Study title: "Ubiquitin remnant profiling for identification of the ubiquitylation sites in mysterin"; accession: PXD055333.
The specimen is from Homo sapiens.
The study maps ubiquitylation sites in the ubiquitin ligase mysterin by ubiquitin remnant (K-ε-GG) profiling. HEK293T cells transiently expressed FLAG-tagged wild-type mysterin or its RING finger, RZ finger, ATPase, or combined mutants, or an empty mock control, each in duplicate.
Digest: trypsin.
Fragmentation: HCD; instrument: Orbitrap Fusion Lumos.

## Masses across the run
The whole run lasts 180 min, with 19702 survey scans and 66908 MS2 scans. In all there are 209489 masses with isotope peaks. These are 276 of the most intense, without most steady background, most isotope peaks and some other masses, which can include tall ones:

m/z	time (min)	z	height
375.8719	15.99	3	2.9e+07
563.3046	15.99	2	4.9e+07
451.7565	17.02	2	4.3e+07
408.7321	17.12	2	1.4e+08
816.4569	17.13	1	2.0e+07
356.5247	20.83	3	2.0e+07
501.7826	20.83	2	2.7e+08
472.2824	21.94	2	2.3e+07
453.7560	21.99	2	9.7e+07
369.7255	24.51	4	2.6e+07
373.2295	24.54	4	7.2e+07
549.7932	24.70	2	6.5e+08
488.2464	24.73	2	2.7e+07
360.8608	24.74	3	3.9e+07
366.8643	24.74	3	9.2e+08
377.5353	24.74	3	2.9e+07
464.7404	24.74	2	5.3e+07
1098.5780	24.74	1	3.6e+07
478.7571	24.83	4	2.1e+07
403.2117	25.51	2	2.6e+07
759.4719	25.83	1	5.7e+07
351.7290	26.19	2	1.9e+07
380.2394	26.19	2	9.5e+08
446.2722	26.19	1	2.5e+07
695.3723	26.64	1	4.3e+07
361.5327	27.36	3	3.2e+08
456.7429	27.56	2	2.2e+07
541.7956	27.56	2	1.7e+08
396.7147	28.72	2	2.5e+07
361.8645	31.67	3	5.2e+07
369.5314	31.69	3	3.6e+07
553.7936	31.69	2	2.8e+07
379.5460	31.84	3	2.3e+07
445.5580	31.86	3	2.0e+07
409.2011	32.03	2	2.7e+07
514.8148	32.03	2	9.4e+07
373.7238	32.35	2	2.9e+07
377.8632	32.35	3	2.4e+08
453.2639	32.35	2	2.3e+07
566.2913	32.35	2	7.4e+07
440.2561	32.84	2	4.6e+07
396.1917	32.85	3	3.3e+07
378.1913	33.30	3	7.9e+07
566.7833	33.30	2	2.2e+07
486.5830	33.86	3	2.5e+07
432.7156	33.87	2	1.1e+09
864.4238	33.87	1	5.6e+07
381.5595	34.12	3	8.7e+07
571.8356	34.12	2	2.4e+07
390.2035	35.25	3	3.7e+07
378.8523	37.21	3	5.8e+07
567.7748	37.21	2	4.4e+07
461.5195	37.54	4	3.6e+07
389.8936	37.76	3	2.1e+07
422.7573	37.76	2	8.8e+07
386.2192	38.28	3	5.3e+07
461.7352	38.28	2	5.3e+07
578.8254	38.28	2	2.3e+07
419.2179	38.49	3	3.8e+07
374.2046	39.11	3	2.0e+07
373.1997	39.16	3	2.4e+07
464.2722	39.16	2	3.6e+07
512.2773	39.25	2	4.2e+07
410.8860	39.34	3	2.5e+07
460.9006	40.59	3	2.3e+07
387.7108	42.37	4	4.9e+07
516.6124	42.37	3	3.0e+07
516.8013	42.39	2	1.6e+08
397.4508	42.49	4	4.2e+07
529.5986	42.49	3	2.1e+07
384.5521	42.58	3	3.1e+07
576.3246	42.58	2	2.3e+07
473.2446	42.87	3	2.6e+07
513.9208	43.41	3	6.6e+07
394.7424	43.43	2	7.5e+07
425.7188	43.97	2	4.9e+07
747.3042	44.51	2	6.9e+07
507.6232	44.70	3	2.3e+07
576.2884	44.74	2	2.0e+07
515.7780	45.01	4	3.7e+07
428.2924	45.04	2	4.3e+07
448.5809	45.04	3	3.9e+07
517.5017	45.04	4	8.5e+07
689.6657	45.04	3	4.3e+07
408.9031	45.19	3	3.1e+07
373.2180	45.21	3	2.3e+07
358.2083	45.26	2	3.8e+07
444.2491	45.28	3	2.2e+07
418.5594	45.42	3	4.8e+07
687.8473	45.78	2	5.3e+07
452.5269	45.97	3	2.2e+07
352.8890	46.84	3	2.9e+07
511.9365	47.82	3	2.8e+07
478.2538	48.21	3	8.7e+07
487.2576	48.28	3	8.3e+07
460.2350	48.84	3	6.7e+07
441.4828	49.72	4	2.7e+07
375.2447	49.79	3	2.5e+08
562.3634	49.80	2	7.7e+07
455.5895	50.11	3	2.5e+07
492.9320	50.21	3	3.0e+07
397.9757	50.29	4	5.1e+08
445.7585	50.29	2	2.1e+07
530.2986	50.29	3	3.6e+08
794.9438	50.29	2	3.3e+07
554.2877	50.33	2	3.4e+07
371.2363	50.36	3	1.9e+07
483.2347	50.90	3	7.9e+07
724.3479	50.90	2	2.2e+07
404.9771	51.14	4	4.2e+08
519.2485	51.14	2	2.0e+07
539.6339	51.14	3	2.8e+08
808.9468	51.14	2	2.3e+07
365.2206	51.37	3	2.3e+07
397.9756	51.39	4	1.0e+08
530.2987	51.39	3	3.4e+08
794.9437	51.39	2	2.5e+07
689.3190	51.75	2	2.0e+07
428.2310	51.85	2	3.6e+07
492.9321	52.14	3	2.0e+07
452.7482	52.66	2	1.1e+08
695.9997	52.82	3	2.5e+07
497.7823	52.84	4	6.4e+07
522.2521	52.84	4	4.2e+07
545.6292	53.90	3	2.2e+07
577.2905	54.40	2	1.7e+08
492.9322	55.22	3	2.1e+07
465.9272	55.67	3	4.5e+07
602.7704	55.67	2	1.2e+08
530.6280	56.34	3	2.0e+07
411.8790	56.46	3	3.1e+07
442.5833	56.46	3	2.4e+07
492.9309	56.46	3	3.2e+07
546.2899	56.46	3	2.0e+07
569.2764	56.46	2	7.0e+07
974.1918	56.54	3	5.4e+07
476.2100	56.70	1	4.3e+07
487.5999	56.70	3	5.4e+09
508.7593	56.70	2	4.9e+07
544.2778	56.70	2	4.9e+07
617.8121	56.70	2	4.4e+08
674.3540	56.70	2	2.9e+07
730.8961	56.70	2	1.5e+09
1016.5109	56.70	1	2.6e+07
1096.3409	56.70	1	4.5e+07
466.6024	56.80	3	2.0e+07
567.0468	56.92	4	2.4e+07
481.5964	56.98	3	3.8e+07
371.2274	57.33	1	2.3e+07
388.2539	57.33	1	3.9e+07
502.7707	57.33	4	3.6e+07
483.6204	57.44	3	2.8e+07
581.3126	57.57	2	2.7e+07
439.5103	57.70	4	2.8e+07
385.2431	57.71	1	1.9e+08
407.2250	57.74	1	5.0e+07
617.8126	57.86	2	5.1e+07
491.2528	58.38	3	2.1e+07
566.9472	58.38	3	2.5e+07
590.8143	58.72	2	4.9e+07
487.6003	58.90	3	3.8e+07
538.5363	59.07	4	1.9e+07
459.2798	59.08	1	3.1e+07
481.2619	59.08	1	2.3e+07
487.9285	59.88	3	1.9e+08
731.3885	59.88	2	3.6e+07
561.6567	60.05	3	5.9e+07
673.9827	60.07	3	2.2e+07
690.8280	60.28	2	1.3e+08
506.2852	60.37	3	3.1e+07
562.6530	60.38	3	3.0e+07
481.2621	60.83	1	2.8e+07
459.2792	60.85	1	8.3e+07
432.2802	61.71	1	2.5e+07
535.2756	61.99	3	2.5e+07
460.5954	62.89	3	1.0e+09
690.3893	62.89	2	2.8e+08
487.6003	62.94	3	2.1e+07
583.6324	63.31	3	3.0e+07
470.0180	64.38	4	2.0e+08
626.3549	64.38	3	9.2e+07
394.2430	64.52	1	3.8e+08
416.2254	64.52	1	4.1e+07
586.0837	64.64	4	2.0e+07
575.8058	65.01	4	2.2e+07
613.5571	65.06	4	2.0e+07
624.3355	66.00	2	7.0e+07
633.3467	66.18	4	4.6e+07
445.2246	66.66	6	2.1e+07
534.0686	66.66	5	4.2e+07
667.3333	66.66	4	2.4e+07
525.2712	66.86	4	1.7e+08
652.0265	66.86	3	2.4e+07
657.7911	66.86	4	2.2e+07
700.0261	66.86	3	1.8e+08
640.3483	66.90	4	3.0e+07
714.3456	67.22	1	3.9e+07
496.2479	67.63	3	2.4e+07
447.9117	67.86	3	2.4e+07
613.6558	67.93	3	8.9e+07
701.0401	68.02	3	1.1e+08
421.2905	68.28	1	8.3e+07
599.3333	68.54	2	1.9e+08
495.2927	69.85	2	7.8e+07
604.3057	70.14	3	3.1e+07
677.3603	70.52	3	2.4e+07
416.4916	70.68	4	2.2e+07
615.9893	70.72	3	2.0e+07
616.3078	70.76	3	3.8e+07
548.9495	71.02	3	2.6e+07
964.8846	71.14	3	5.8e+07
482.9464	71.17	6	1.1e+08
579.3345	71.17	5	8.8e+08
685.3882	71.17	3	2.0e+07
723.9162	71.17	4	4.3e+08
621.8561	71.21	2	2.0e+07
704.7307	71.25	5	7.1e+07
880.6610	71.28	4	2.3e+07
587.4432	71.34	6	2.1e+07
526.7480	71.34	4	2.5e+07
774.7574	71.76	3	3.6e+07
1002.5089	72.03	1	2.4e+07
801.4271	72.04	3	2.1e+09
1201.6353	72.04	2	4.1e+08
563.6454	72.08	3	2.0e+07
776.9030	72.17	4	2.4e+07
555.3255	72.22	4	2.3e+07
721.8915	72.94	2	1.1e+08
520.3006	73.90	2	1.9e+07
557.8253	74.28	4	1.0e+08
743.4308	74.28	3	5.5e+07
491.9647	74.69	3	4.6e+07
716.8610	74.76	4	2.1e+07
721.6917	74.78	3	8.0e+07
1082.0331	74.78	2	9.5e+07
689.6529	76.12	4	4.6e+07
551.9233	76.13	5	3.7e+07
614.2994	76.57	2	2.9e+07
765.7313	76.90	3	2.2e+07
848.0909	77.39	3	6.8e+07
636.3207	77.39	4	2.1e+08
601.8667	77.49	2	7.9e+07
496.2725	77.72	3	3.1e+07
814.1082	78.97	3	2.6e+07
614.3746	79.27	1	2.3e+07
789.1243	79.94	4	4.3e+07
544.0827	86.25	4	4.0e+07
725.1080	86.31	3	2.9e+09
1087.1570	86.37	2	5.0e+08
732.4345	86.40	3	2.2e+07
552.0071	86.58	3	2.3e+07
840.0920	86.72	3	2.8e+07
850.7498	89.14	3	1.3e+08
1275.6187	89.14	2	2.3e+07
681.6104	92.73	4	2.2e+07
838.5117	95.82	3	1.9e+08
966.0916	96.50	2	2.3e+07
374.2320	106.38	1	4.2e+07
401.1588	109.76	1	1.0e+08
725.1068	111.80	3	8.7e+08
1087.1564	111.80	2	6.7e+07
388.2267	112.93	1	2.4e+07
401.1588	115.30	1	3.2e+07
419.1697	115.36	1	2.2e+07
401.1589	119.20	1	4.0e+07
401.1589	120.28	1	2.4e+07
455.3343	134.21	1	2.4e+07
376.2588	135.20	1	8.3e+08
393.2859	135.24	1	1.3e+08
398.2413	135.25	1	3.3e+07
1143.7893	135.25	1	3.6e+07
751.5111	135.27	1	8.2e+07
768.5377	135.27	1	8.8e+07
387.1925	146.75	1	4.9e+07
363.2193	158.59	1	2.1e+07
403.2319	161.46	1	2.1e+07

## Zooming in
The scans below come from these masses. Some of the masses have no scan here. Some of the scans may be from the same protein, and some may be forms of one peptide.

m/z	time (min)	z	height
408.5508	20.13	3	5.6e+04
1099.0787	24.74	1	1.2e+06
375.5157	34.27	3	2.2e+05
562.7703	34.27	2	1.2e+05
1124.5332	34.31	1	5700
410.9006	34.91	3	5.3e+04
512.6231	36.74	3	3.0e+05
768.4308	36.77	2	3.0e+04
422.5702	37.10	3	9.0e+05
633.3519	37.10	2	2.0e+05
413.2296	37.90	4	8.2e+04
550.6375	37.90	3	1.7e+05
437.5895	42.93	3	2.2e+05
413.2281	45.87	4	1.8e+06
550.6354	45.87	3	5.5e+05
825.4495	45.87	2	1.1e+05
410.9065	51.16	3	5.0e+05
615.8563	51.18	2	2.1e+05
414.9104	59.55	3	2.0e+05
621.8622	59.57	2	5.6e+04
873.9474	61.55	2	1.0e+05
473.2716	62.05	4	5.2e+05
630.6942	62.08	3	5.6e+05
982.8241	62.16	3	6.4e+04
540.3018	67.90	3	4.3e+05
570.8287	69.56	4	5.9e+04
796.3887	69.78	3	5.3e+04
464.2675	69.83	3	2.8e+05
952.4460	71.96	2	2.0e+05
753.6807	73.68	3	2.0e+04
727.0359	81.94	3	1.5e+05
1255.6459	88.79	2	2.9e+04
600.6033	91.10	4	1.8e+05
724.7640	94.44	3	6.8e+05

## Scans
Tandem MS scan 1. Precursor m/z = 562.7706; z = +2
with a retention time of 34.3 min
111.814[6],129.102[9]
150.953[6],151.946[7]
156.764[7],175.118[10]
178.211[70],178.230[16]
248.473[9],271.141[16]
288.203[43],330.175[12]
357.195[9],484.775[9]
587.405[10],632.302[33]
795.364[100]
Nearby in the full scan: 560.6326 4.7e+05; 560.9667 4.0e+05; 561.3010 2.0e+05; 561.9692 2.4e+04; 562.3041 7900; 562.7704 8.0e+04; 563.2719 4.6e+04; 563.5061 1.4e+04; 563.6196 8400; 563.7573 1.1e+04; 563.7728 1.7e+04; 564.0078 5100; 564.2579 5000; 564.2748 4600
Fragment assignments: y1 175.118, y2 288.203, b2 330.175, y5 632.302, y6 795.364
ID: SK(+114.04)YNDDIR
Probability: 99%

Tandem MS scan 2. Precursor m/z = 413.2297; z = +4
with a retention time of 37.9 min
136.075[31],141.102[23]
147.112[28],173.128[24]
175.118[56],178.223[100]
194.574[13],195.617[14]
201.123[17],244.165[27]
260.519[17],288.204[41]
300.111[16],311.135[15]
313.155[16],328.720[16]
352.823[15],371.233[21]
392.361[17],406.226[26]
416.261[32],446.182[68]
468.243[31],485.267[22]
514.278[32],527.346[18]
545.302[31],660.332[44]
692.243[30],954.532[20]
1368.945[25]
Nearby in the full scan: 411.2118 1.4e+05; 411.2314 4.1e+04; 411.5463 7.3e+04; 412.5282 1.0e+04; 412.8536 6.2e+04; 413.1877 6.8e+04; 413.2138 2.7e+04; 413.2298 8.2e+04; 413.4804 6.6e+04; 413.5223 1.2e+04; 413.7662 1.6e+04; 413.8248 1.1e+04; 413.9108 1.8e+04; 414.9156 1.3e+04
Fragment assignments: y1 147.112, y2 244.165, b3 371.233, y6 2+ 406.226, b4-NH3 468.243, b4 485.267
ID: KIENVPTGPNNK(+114.04)PK
Probability: 85%

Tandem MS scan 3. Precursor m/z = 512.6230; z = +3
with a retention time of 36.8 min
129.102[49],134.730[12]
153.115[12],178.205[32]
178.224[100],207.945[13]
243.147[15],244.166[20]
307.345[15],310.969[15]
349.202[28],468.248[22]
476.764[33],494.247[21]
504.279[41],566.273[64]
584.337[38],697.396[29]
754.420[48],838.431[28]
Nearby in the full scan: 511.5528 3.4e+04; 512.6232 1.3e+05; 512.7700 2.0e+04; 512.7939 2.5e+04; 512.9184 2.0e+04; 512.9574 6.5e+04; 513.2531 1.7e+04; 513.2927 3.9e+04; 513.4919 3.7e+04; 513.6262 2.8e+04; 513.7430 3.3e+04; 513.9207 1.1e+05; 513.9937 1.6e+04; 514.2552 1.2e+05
Fragment assignments: y1-H2O 129.102, y2 244.166, y6 2+ 349.202, b4-NH3 468.248, y9 2+ 476.764, b5 584.337, y6 697.396, y7 754.420, y8-NH3 838.431
ID: KIENVPTGPNNKPK
Probability: 90%

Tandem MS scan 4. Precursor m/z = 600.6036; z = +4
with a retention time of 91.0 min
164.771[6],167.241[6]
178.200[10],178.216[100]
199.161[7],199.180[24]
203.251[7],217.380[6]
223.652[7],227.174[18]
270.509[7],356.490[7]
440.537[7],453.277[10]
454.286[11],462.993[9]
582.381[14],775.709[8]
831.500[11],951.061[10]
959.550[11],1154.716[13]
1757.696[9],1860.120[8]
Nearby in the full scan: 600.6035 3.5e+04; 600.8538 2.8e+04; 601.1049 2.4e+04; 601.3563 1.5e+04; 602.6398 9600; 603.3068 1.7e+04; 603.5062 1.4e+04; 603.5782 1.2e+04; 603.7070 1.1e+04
Fragment assignments: a2 199.180, b2 227.174, y6 831.500, y16 2+ 959.550, y9 1154.716
ID: ILAPSPDSLLHTPLIIK(+114.04)ELSK
Probability: 55%

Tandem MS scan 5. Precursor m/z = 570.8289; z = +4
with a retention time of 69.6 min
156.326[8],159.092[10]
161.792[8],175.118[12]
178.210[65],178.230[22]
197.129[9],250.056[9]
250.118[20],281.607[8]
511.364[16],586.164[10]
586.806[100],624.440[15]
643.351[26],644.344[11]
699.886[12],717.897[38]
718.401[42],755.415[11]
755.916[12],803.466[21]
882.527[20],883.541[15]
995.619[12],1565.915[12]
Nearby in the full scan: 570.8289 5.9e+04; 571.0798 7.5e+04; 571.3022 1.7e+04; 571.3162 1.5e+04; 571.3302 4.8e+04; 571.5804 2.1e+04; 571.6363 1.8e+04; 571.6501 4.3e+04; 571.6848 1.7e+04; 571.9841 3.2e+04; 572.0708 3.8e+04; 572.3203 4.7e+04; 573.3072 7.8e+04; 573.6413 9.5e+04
Fragment assignments: y1 175.118, b5 511.364, y9 2+ 586.806, b6 624.440, y10 2+ 643.351, y11 2+ 699.886, y12-H2O 2+ 755.415, y12-H2O 2+ isotope 755.916, b8 882.527, b9 995.619
ID: KGIVLLEELLPK(+114.04)GSKEEQR
Probability: 50%
Other possibilities: KGIVLLEELLPKGSK(+114.04)EEQR (confidence 40%)
Localization is not certain.

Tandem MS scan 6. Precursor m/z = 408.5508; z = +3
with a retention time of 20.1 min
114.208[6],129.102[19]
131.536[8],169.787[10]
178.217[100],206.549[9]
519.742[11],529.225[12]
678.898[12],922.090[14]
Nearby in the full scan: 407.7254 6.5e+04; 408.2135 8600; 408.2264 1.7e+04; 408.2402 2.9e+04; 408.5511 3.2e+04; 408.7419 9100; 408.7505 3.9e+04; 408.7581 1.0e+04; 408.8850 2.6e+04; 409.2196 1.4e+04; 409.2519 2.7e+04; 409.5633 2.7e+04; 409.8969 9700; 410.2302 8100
Fragment assignments: -
ID: not identified

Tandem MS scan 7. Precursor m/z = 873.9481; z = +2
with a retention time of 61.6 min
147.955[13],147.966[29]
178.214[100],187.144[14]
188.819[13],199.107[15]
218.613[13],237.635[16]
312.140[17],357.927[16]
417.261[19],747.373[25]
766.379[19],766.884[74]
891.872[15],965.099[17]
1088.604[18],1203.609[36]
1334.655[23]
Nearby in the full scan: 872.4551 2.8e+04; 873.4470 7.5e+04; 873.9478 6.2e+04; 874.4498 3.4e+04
Fragment assignments: -
ID: no reliable match

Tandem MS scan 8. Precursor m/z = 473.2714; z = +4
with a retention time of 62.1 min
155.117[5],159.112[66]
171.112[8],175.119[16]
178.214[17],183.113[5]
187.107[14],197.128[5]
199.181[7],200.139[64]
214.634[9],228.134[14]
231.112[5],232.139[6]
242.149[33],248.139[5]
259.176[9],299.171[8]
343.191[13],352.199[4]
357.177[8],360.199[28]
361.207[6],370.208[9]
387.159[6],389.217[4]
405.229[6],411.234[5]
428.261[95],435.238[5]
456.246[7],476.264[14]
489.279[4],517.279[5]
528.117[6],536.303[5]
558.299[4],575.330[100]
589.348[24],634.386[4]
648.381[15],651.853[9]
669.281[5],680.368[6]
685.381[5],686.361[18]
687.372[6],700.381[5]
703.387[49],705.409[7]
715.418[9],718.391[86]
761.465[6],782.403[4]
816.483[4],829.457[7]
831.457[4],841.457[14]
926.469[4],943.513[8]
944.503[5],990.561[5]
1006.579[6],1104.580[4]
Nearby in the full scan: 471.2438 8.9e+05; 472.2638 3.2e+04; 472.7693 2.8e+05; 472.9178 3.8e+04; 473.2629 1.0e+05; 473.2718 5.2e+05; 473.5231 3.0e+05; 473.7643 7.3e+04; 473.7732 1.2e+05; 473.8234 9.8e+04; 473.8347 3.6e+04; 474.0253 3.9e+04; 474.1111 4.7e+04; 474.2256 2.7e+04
Fragment assignments: a2 159.112, y1 175.119, b2 187.107, internal IAN 299.171, b7-H2O 2+ 352.199, y3 360.199, b7 2+ 361.207, b6-H2O 589.348, b12-H2O 2+ 700.381, b7-H2O 703.387, y5 715.418, b8-H2O 816.483, y6 829.457, y7-NH3 926.469, y7 943.513
ID: SVVALHNLINNK(+114.04)IANR
Probability: 90%

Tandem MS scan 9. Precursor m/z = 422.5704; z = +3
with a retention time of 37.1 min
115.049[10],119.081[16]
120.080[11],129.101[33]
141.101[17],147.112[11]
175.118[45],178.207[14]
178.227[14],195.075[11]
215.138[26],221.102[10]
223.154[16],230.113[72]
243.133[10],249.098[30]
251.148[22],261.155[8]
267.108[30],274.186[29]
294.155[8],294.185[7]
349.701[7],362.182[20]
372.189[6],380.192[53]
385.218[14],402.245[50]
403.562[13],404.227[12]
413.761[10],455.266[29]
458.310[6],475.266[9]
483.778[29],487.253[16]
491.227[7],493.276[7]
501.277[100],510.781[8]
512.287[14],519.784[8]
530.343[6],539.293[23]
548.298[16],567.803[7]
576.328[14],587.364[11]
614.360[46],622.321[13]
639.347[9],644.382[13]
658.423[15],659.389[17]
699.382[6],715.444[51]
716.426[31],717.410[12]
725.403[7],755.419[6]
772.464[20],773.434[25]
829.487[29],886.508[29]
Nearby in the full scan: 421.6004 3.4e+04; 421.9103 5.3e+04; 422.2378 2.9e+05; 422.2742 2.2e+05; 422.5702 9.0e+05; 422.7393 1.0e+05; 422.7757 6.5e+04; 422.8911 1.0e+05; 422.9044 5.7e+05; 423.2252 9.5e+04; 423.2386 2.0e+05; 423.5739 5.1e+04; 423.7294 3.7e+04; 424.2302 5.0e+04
Fragment assignments: y1 175.118, a2 215.138, b2 243.133, y2 274.186, b3-H2O 362.182, b3 380.192, y3-NH3 385.218, y3 402.245, b4-H2O 475.266, b4 493.276, y7 2+ 512.287, y8-H2O 2+ 567.803, b5 622.321, y4 644.382, y5-H2O 755.419, y6 886.508
ID: LEHLEK(+114.04)QVR
Probability: 99%

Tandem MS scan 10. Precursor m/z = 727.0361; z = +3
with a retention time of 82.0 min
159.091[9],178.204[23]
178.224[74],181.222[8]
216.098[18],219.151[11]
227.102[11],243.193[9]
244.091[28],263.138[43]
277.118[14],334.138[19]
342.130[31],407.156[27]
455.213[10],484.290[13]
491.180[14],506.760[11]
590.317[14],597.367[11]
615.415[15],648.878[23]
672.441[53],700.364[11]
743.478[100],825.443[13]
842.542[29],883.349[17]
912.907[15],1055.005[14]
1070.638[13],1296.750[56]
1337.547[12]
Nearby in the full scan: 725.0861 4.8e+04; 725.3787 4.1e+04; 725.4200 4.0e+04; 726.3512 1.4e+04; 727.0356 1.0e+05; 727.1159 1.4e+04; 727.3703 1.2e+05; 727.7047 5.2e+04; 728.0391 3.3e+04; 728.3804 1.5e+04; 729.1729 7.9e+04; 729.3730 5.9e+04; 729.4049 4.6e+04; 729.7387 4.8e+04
Fragment assignments: a2 216.098, internal EP 227.102, b2 244.091, internal FE 277.118, internal PED 342.130, b3 407.156, internal PEDL 455.213, internal AGIK(+114.04) 484.290, y4 615.415, y11 2+ 648.878, y5 672.441, y6 743.478, y7 842.542, b7 883.349, y9 1070.638, y11 1296.750, b11 1337.547
ID: NEYFEAEPEDLVAGIK(+114.04)IK
Probability: 85%

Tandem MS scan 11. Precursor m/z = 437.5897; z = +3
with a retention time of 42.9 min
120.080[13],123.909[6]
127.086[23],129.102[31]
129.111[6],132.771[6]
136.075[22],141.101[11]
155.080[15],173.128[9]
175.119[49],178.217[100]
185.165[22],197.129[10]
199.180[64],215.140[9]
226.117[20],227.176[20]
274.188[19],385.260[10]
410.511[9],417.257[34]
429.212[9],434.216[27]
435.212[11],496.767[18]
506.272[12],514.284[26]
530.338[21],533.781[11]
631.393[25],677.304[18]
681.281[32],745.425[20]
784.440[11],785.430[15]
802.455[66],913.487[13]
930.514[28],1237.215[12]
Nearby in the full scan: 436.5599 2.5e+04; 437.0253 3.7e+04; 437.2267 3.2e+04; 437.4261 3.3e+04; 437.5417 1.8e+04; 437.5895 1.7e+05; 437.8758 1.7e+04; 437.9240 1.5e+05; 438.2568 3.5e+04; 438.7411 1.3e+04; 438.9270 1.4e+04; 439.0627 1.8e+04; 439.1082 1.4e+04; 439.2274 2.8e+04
Fragment assignments: internal GP-CO 127.086, internal GP 155.080, y1 175.119, internal TI-H2O 197.129, a2 199.180, internal TI 215.140, internal PQ 226.117, b2 227.176, y2 417.257, y8 2+ 514.284, y3 530.338, y9-H2O 2+ 533.781, y4 631.393, y5 745.425, y6-H2O 784.440, y6-NH3 785.430, y6 802.455, y7-NH3 913.487, y7 930.514
ID: ILGPQGNTIK(+114.04)R
Probability: 99%

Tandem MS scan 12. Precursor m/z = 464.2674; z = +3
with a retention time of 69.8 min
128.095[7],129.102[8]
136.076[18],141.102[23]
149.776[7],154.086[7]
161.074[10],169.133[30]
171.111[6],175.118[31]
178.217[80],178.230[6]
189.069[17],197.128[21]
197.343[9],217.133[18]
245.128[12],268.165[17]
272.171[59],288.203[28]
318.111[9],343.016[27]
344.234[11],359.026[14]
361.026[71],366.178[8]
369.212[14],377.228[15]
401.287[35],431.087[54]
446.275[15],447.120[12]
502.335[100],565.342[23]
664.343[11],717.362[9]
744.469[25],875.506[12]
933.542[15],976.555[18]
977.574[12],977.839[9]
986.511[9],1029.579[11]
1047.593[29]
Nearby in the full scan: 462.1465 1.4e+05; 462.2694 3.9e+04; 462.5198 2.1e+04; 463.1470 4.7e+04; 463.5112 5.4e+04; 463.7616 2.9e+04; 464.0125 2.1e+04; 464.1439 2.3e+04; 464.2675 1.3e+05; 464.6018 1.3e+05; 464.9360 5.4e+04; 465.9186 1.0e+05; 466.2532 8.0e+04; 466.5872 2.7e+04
Fragment assignments: y1 175.118, a2 217.133, b2 245.128, internal PVA 268.165, y2 288.203, internal PVAT 369.212, y3 401.287, y4 502.335, y5 744.469, y6 875.506, y7 976.555, y8-H2O 1029.579, y8 1047.593
ID: FPVATMK(+114.04)TLLR
Probability: 99%

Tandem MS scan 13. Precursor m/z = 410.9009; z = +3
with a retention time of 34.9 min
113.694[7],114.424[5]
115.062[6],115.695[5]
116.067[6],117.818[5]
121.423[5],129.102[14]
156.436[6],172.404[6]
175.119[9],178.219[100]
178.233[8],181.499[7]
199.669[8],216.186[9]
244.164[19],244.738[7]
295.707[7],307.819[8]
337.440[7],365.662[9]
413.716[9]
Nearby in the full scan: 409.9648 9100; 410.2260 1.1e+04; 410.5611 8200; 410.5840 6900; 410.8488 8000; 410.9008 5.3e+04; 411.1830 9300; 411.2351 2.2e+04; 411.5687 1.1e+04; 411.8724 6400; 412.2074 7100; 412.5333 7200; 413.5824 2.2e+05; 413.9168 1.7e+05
Fragment assignments: -
ID: unknown

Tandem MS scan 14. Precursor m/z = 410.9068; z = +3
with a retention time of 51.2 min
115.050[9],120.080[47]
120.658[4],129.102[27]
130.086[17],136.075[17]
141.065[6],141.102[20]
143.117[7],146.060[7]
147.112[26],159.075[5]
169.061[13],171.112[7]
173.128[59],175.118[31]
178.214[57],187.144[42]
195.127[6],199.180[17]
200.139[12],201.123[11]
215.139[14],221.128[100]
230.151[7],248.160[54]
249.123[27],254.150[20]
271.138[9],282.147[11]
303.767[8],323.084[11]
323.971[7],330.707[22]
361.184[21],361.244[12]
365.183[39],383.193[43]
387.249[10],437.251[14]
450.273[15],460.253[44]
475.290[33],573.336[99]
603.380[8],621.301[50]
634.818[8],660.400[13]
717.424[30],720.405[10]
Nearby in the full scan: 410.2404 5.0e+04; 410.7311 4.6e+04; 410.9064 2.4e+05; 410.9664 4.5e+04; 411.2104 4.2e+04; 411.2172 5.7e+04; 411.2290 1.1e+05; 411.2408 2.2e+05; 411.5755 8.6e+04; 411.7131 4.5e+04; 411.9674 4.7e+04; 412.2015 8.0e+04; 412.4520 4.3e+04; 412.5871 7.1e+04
Fragment assignments: y1-H2O 129.102, y1-NH3 130.086, y1 147.112, a2 199.180, y2-H2O 230.151, y2 248.160, y6 2+ 330.707, y3 361.244, y4 475.290, y5 603.380, y6 660.400
ID: ILTGADGKNLTK
Probability: 99%

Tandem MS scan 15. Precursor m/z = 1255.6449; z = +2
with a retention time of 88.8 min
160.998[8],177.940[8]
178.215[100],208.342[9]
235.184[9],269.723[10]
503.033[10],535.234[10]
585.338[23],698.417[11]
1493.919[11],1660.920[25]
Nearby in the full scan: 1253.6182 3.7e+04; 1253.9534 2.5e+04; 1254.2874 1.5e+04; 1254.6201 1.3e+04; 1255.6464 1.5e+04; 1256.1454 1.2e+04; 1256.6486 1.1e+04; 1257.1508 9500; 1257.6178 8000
Fragment assignments: y5 585.338, y6 698.417, y13 1660.920
ID: LYSEDELPAEFK(+114.04)LYLPVQNK
Probability: 60%

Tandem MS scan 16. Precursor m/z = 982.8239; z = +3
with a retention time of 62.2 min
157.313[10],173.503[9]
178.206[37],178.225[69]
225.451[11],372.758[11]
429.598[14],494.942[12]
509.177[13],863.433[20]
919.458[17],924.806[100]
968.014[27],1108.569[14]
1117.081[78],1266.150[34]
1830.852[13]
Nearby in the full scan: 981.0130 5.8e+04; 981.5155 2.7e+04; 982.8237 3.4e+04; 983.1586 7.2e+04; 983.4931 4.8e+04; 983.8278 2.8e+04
Fragment assignments: y24 3+ 924.806, y15 2+ 968.014, y18-NH3 2+ 1108.569, y18 2+ 1117.081, y21 2+ 1266.150
ID: SSPSGPSNPSNPSVEEK(+114.04)LEHLEKQVR
Probability: 40%
Other possibilities: SSPSGPSNPSNPSVEEKLEHLEK(+114.04)QVR (confidence 20%)
Localization is not certain.

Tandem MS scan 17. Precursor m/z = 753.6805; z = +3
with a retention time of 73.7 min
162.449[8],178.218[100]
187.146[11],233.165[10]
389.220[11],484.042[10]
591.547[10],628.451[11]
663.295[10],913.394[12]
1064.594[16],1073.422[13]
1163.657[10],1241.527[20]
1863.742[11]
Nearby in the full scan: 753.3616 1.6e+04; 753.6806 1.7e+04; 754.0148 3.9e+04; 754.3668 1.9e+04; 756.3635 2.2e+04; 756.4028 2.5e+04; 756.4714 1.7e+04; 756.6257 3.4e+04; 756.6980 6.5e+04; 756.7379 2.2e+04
Fragment assignments: a2 233.165, b3 389.220, y7 913.394, y8 1073.422, y10 1241.527
ID: FLQLNK(+114.04)C(+57.02)PAC(+57.02)FGTSWC(+57.02)R
Probability: 90%

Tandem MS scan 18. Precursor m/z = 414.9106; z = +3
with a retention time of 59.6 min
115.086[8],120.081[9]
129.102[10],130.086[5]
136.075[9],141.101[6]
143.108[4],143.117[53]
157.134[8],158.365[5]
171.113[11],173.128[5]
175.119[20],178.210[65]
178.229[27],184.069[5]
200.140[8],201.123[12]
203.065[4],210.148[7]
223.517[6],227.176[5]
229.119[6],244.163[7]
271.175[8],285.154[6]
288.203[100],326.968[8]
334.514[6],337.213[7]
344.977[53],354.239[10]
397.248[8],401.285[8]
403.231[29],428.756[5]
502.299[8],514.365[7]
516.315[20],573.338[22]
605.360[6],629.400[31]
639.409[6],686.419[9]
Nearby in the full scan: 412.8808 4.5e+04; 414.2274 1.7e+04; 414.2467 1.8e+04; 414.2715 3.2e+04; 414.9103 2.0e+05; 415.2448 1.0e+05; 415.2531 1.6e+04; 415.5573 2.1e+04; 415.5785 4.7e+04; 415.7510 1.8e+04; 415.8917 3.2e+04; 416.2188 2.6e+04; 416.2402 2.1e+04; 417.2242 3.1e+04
Fragment assignments: a2 143.117, b2 171.113, y1 175.119, internal LD-CO 201.123, internal LL 227.176, internal LD 229.119, y2-NH3 271.175, b3 285.154, y2 288.203, y3 403.231, y4 516.315, y5 629.400
ID: GLNSK(+114.04)LLDIR
Probability: 99%

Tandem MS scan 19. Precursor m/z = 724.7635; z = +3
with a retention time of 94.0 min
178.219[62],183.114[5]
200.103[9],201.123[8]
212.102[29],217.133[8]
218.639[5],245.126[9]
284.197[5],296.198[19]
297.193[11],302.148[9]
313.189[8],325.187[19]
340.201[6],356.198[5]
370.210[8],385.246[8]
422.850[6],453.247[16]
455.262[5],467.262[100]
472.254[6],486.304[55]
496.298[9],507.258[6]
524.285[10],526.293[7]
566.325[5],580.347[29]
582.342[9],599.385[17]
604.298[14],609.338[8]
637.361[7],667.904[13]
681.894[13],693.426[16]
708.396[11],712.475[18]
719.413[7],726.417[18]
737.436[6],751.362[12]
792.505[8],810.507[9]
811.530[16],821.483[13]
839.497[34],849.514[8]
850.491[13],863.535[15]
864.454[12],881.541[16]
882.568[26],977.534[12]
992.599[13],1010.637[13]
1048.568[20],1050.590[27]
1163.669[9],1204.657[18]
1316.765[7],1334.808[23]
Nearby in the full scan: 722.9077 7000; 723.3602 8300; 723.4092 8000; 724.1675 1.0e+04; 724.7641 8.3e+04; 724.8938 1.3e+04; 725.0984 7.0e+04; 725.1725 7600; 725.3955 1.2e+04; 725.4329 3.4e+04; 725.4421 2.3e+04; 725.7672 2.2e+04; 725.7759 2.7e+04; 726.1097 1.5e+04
Fragment assignments: -
ID: no confident match

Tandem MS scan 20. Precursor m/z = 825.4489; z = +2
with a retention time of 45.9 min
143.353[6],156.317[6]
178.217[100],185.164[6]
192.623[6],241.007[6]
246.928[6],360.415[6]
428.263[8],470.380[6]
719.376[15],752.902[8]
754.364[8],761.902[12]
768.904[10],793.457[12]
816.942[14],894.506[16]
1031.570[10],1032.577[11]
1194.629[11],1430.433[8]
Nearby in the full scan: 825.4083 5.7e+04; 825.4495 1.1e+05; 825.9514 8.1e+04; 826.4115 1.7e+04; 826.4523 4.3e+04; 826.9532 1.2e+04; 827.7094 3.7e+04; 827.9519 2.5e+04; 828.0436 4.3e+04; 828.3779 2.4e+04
Fragment assignments: a2 185.164, y11 2+ 719.376, y12 2+ 768.904, y6 793.457, prec-NH3 2+ 816.942, y7 894.506, y8 1031.570, y8 isotope 1032.577, y9 1194.629
ID: IVGWYHTGPK(+114.04)LHK
Probability: 90%
Other possibilities: IVGWYHTGPKLHK(+114.04) (confidence 5%)
Localization is not certain.

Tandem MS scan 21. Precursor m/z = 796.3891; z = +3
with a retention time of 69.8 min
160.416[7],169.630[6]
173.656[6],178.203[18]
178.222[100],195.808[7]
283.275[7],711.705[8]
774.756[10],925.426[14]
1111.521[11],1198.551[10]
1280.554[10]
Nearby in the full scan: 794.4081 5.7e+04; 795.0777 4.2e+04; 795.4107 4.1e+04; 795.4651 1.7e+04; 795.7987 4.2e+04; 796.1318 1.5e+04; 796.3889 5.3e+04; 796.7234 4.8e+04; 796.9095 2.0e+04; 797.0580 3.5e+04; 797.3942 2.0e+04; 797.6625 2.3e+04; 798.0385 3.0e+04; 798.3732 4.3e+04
Fragment assignments: y8 925.426, y10 1111.521, y11 1198.551
ID: WAK(+114.04)DSQFLVSSVTDDDFGKK
Probability: 60%

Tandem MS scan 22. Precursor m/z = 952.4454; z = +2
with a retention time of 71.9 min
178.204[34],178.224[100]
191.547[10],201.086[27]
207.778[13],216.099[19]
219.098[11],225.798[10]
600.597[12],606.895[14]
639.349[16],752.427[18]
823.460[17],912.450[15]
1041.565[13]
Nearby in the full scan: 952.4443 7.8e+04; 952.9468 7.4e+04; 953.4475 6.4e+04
Fragment assignments: y2-H2O 201.086, b2 216.099, y2 219.098, internal PEK(+114.04)VA 639.349, internal PEK(+114.04)VAL 752.427, y9 1041.565
ID: QSNPEFC(+57.02)PEK(+114.04)VALAEA
Probability: 60%

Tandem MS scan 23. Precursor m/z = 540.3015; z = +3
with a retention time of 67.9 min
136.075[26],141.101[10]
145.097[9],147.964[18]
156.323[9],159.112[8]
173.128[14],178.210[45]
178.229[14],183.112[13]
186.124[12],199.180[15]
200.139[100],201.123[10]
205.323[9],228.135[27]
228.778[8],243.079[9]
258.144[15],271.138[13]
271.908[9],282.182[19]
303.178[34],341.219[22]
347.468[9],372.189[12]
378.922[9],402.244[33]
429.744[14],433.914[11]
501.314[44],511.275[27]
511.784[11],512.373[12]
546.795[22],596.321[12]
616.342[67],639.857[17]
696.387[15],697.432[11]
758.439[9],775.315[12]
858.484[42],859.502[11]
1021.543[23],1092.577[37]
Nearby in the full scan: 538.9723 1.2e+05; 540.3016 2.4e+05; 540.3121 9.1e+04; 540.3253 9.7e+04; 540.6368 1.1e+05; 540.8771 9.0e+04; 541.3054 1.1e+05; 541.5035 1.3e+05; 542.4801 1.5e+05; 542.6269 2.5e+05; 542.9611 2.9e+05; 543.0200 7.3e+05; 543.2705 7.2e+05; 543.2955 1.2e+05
Fragment assignments: Y immonium 136.075, internal LS-CO 173.128, internal LS-H2O 183.112, a2 200.139, internal LS 201.123, b2 228.135, internal SVA 258.144, y2 303.178, b3 341.219, y8 2+ 429.744, y9 2+ 511.275, y10 2+ 546.795, y11 2+ 596.321, y13 2+ 696.387, y8 858.484, y9 1021.543, y10 1092.577
ID: NLLSVAYKN(+0.98)VVGGQR
Probability: 45%
Other possibilities: NLLSVAYKNVVGGQ(+0.98)R (confidence 40%)
Localization is not certain.

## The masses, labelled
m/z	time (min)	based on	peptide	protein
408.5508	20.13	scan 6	not assigned	-
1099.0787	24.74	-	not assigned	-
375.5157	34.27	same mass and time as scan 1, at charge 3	SK(+114.04)YNDDIR	FIS1
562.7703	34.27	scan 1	SK(+114.04)YNDDIR	FIS1
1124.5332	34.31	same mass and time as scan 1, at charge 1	SK(+114.04)YNDDIR	FIS1
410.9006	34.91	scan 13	not assigned	-
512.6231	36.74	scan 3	KIENVPTGPNNKPK	PPIH
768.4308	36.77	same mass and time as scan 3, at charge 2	KIENVPTGPNNKPK	PPIH
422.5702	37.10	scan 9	LEHLEK(+114.04)QVR	BRI3BP
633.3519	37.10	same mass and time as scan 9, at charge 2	LEHLEK(+114.04)QVR	BRI3BP
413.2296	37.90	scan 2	KIENVPTGPNNK(+114.04)PK	PPIH
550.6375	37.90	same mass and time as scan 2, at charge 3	KIENVPTGPNNK(+114.04)PK	PPIH
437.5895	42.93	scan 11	ILGPQGNTIK(+114.04)R	KHDRBS1
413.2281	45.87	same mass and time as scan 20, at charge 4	IVGWYHTGPK(+114.04)LHK (site uncertain)	PSMD7
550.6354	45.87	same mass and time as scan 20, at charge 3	IVGWYHTGPK(+114.04)LHK (site uncertain)	PSMD7
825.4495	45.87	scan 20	IVGWYHTGPK(+114.04)LHK (site uncertain)	PSMD7
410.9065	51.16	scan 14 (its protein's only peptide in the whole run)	ILTGADGKNLTK	NUF2 (rests on one peptide)
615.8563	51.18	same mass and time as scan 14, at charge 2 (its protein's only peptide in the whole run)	ILTGADGKNLTK	NUF2 (rests on one peptide)
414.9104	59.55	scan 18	GLNSK(+114.04)LLDIR	PSMD7
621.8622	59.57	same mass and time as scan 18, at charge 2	GLNSK(+114.04)LLDIR	PSMD7
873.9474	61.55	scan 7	not assigned	-
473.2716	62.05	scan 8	SVVALHNLINNK(+114.04)IANR	PSMD7
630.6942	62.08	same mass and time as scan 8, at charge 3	SVVALHNLINNK(+114.04)IANR	PSMD7
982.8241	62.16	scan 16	SSPSGPSNPSNPSVEEK(+114.04)LEHLEKQVR (only a guess)	BRI3BP, if the peptide is right
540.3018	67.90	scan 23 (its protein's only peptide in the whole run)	NLLSVAYKN(+0.98)VVGGQR (site uncertain)	SFN (rests on one peptide)
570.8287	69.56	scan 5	KGIVLLEELLPK(+114.04)GSKEEQR (site uncertain)	FIS1
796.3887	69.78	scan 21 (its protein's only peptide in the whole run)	WAK(+114.04)DSQFLVSSVTDDDFGKK (uncertain)	NFXL1, if the peptide is right (rests on one peptide)
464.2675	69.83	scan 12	FPVATMK(+114.04)TLLR	RIF1
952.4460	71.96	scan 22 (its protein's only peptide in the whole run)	QSNPEFC(+57.02)PEK(+114.04)VALAEA (uncertain)	TMEM248, if the peptide is right (rests on one peptide)
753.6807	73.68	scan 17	FLQLNK(+114.04)C(+57.02)PAC(+57.02)FGTSWC(+57.02)R	DIPK2A
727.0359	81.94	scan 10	NEYFEAEPEDLVAGIK(+114.04)IK	ABCA3
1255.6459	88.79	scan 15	LYSEDELPAEFK(+114.04)LYLPVQNK (uncertain)	CFAP20, if the peptide is right
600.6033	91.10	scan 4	ILAPSPDSLLHTPLIIK(+114.04)ELSK (uncertain)	ABCA3, if the peptide is right
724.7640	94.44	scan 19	not assigned	-

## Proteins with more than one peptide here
- Scans 1 and 5: 2 peptides of Mitochondrial fission 1 protein (FIS1, Q9Y3D6). These scans cover residues 45-71 of its 152 residues.
- Scans 8, 18 and 20: 3 peptides of 26S proteasome non-ATPase regulatory subunit 7 (PSMD7, P51665). These scans cover residues 91-103, 200-209 and 268-283 of its 324 residues.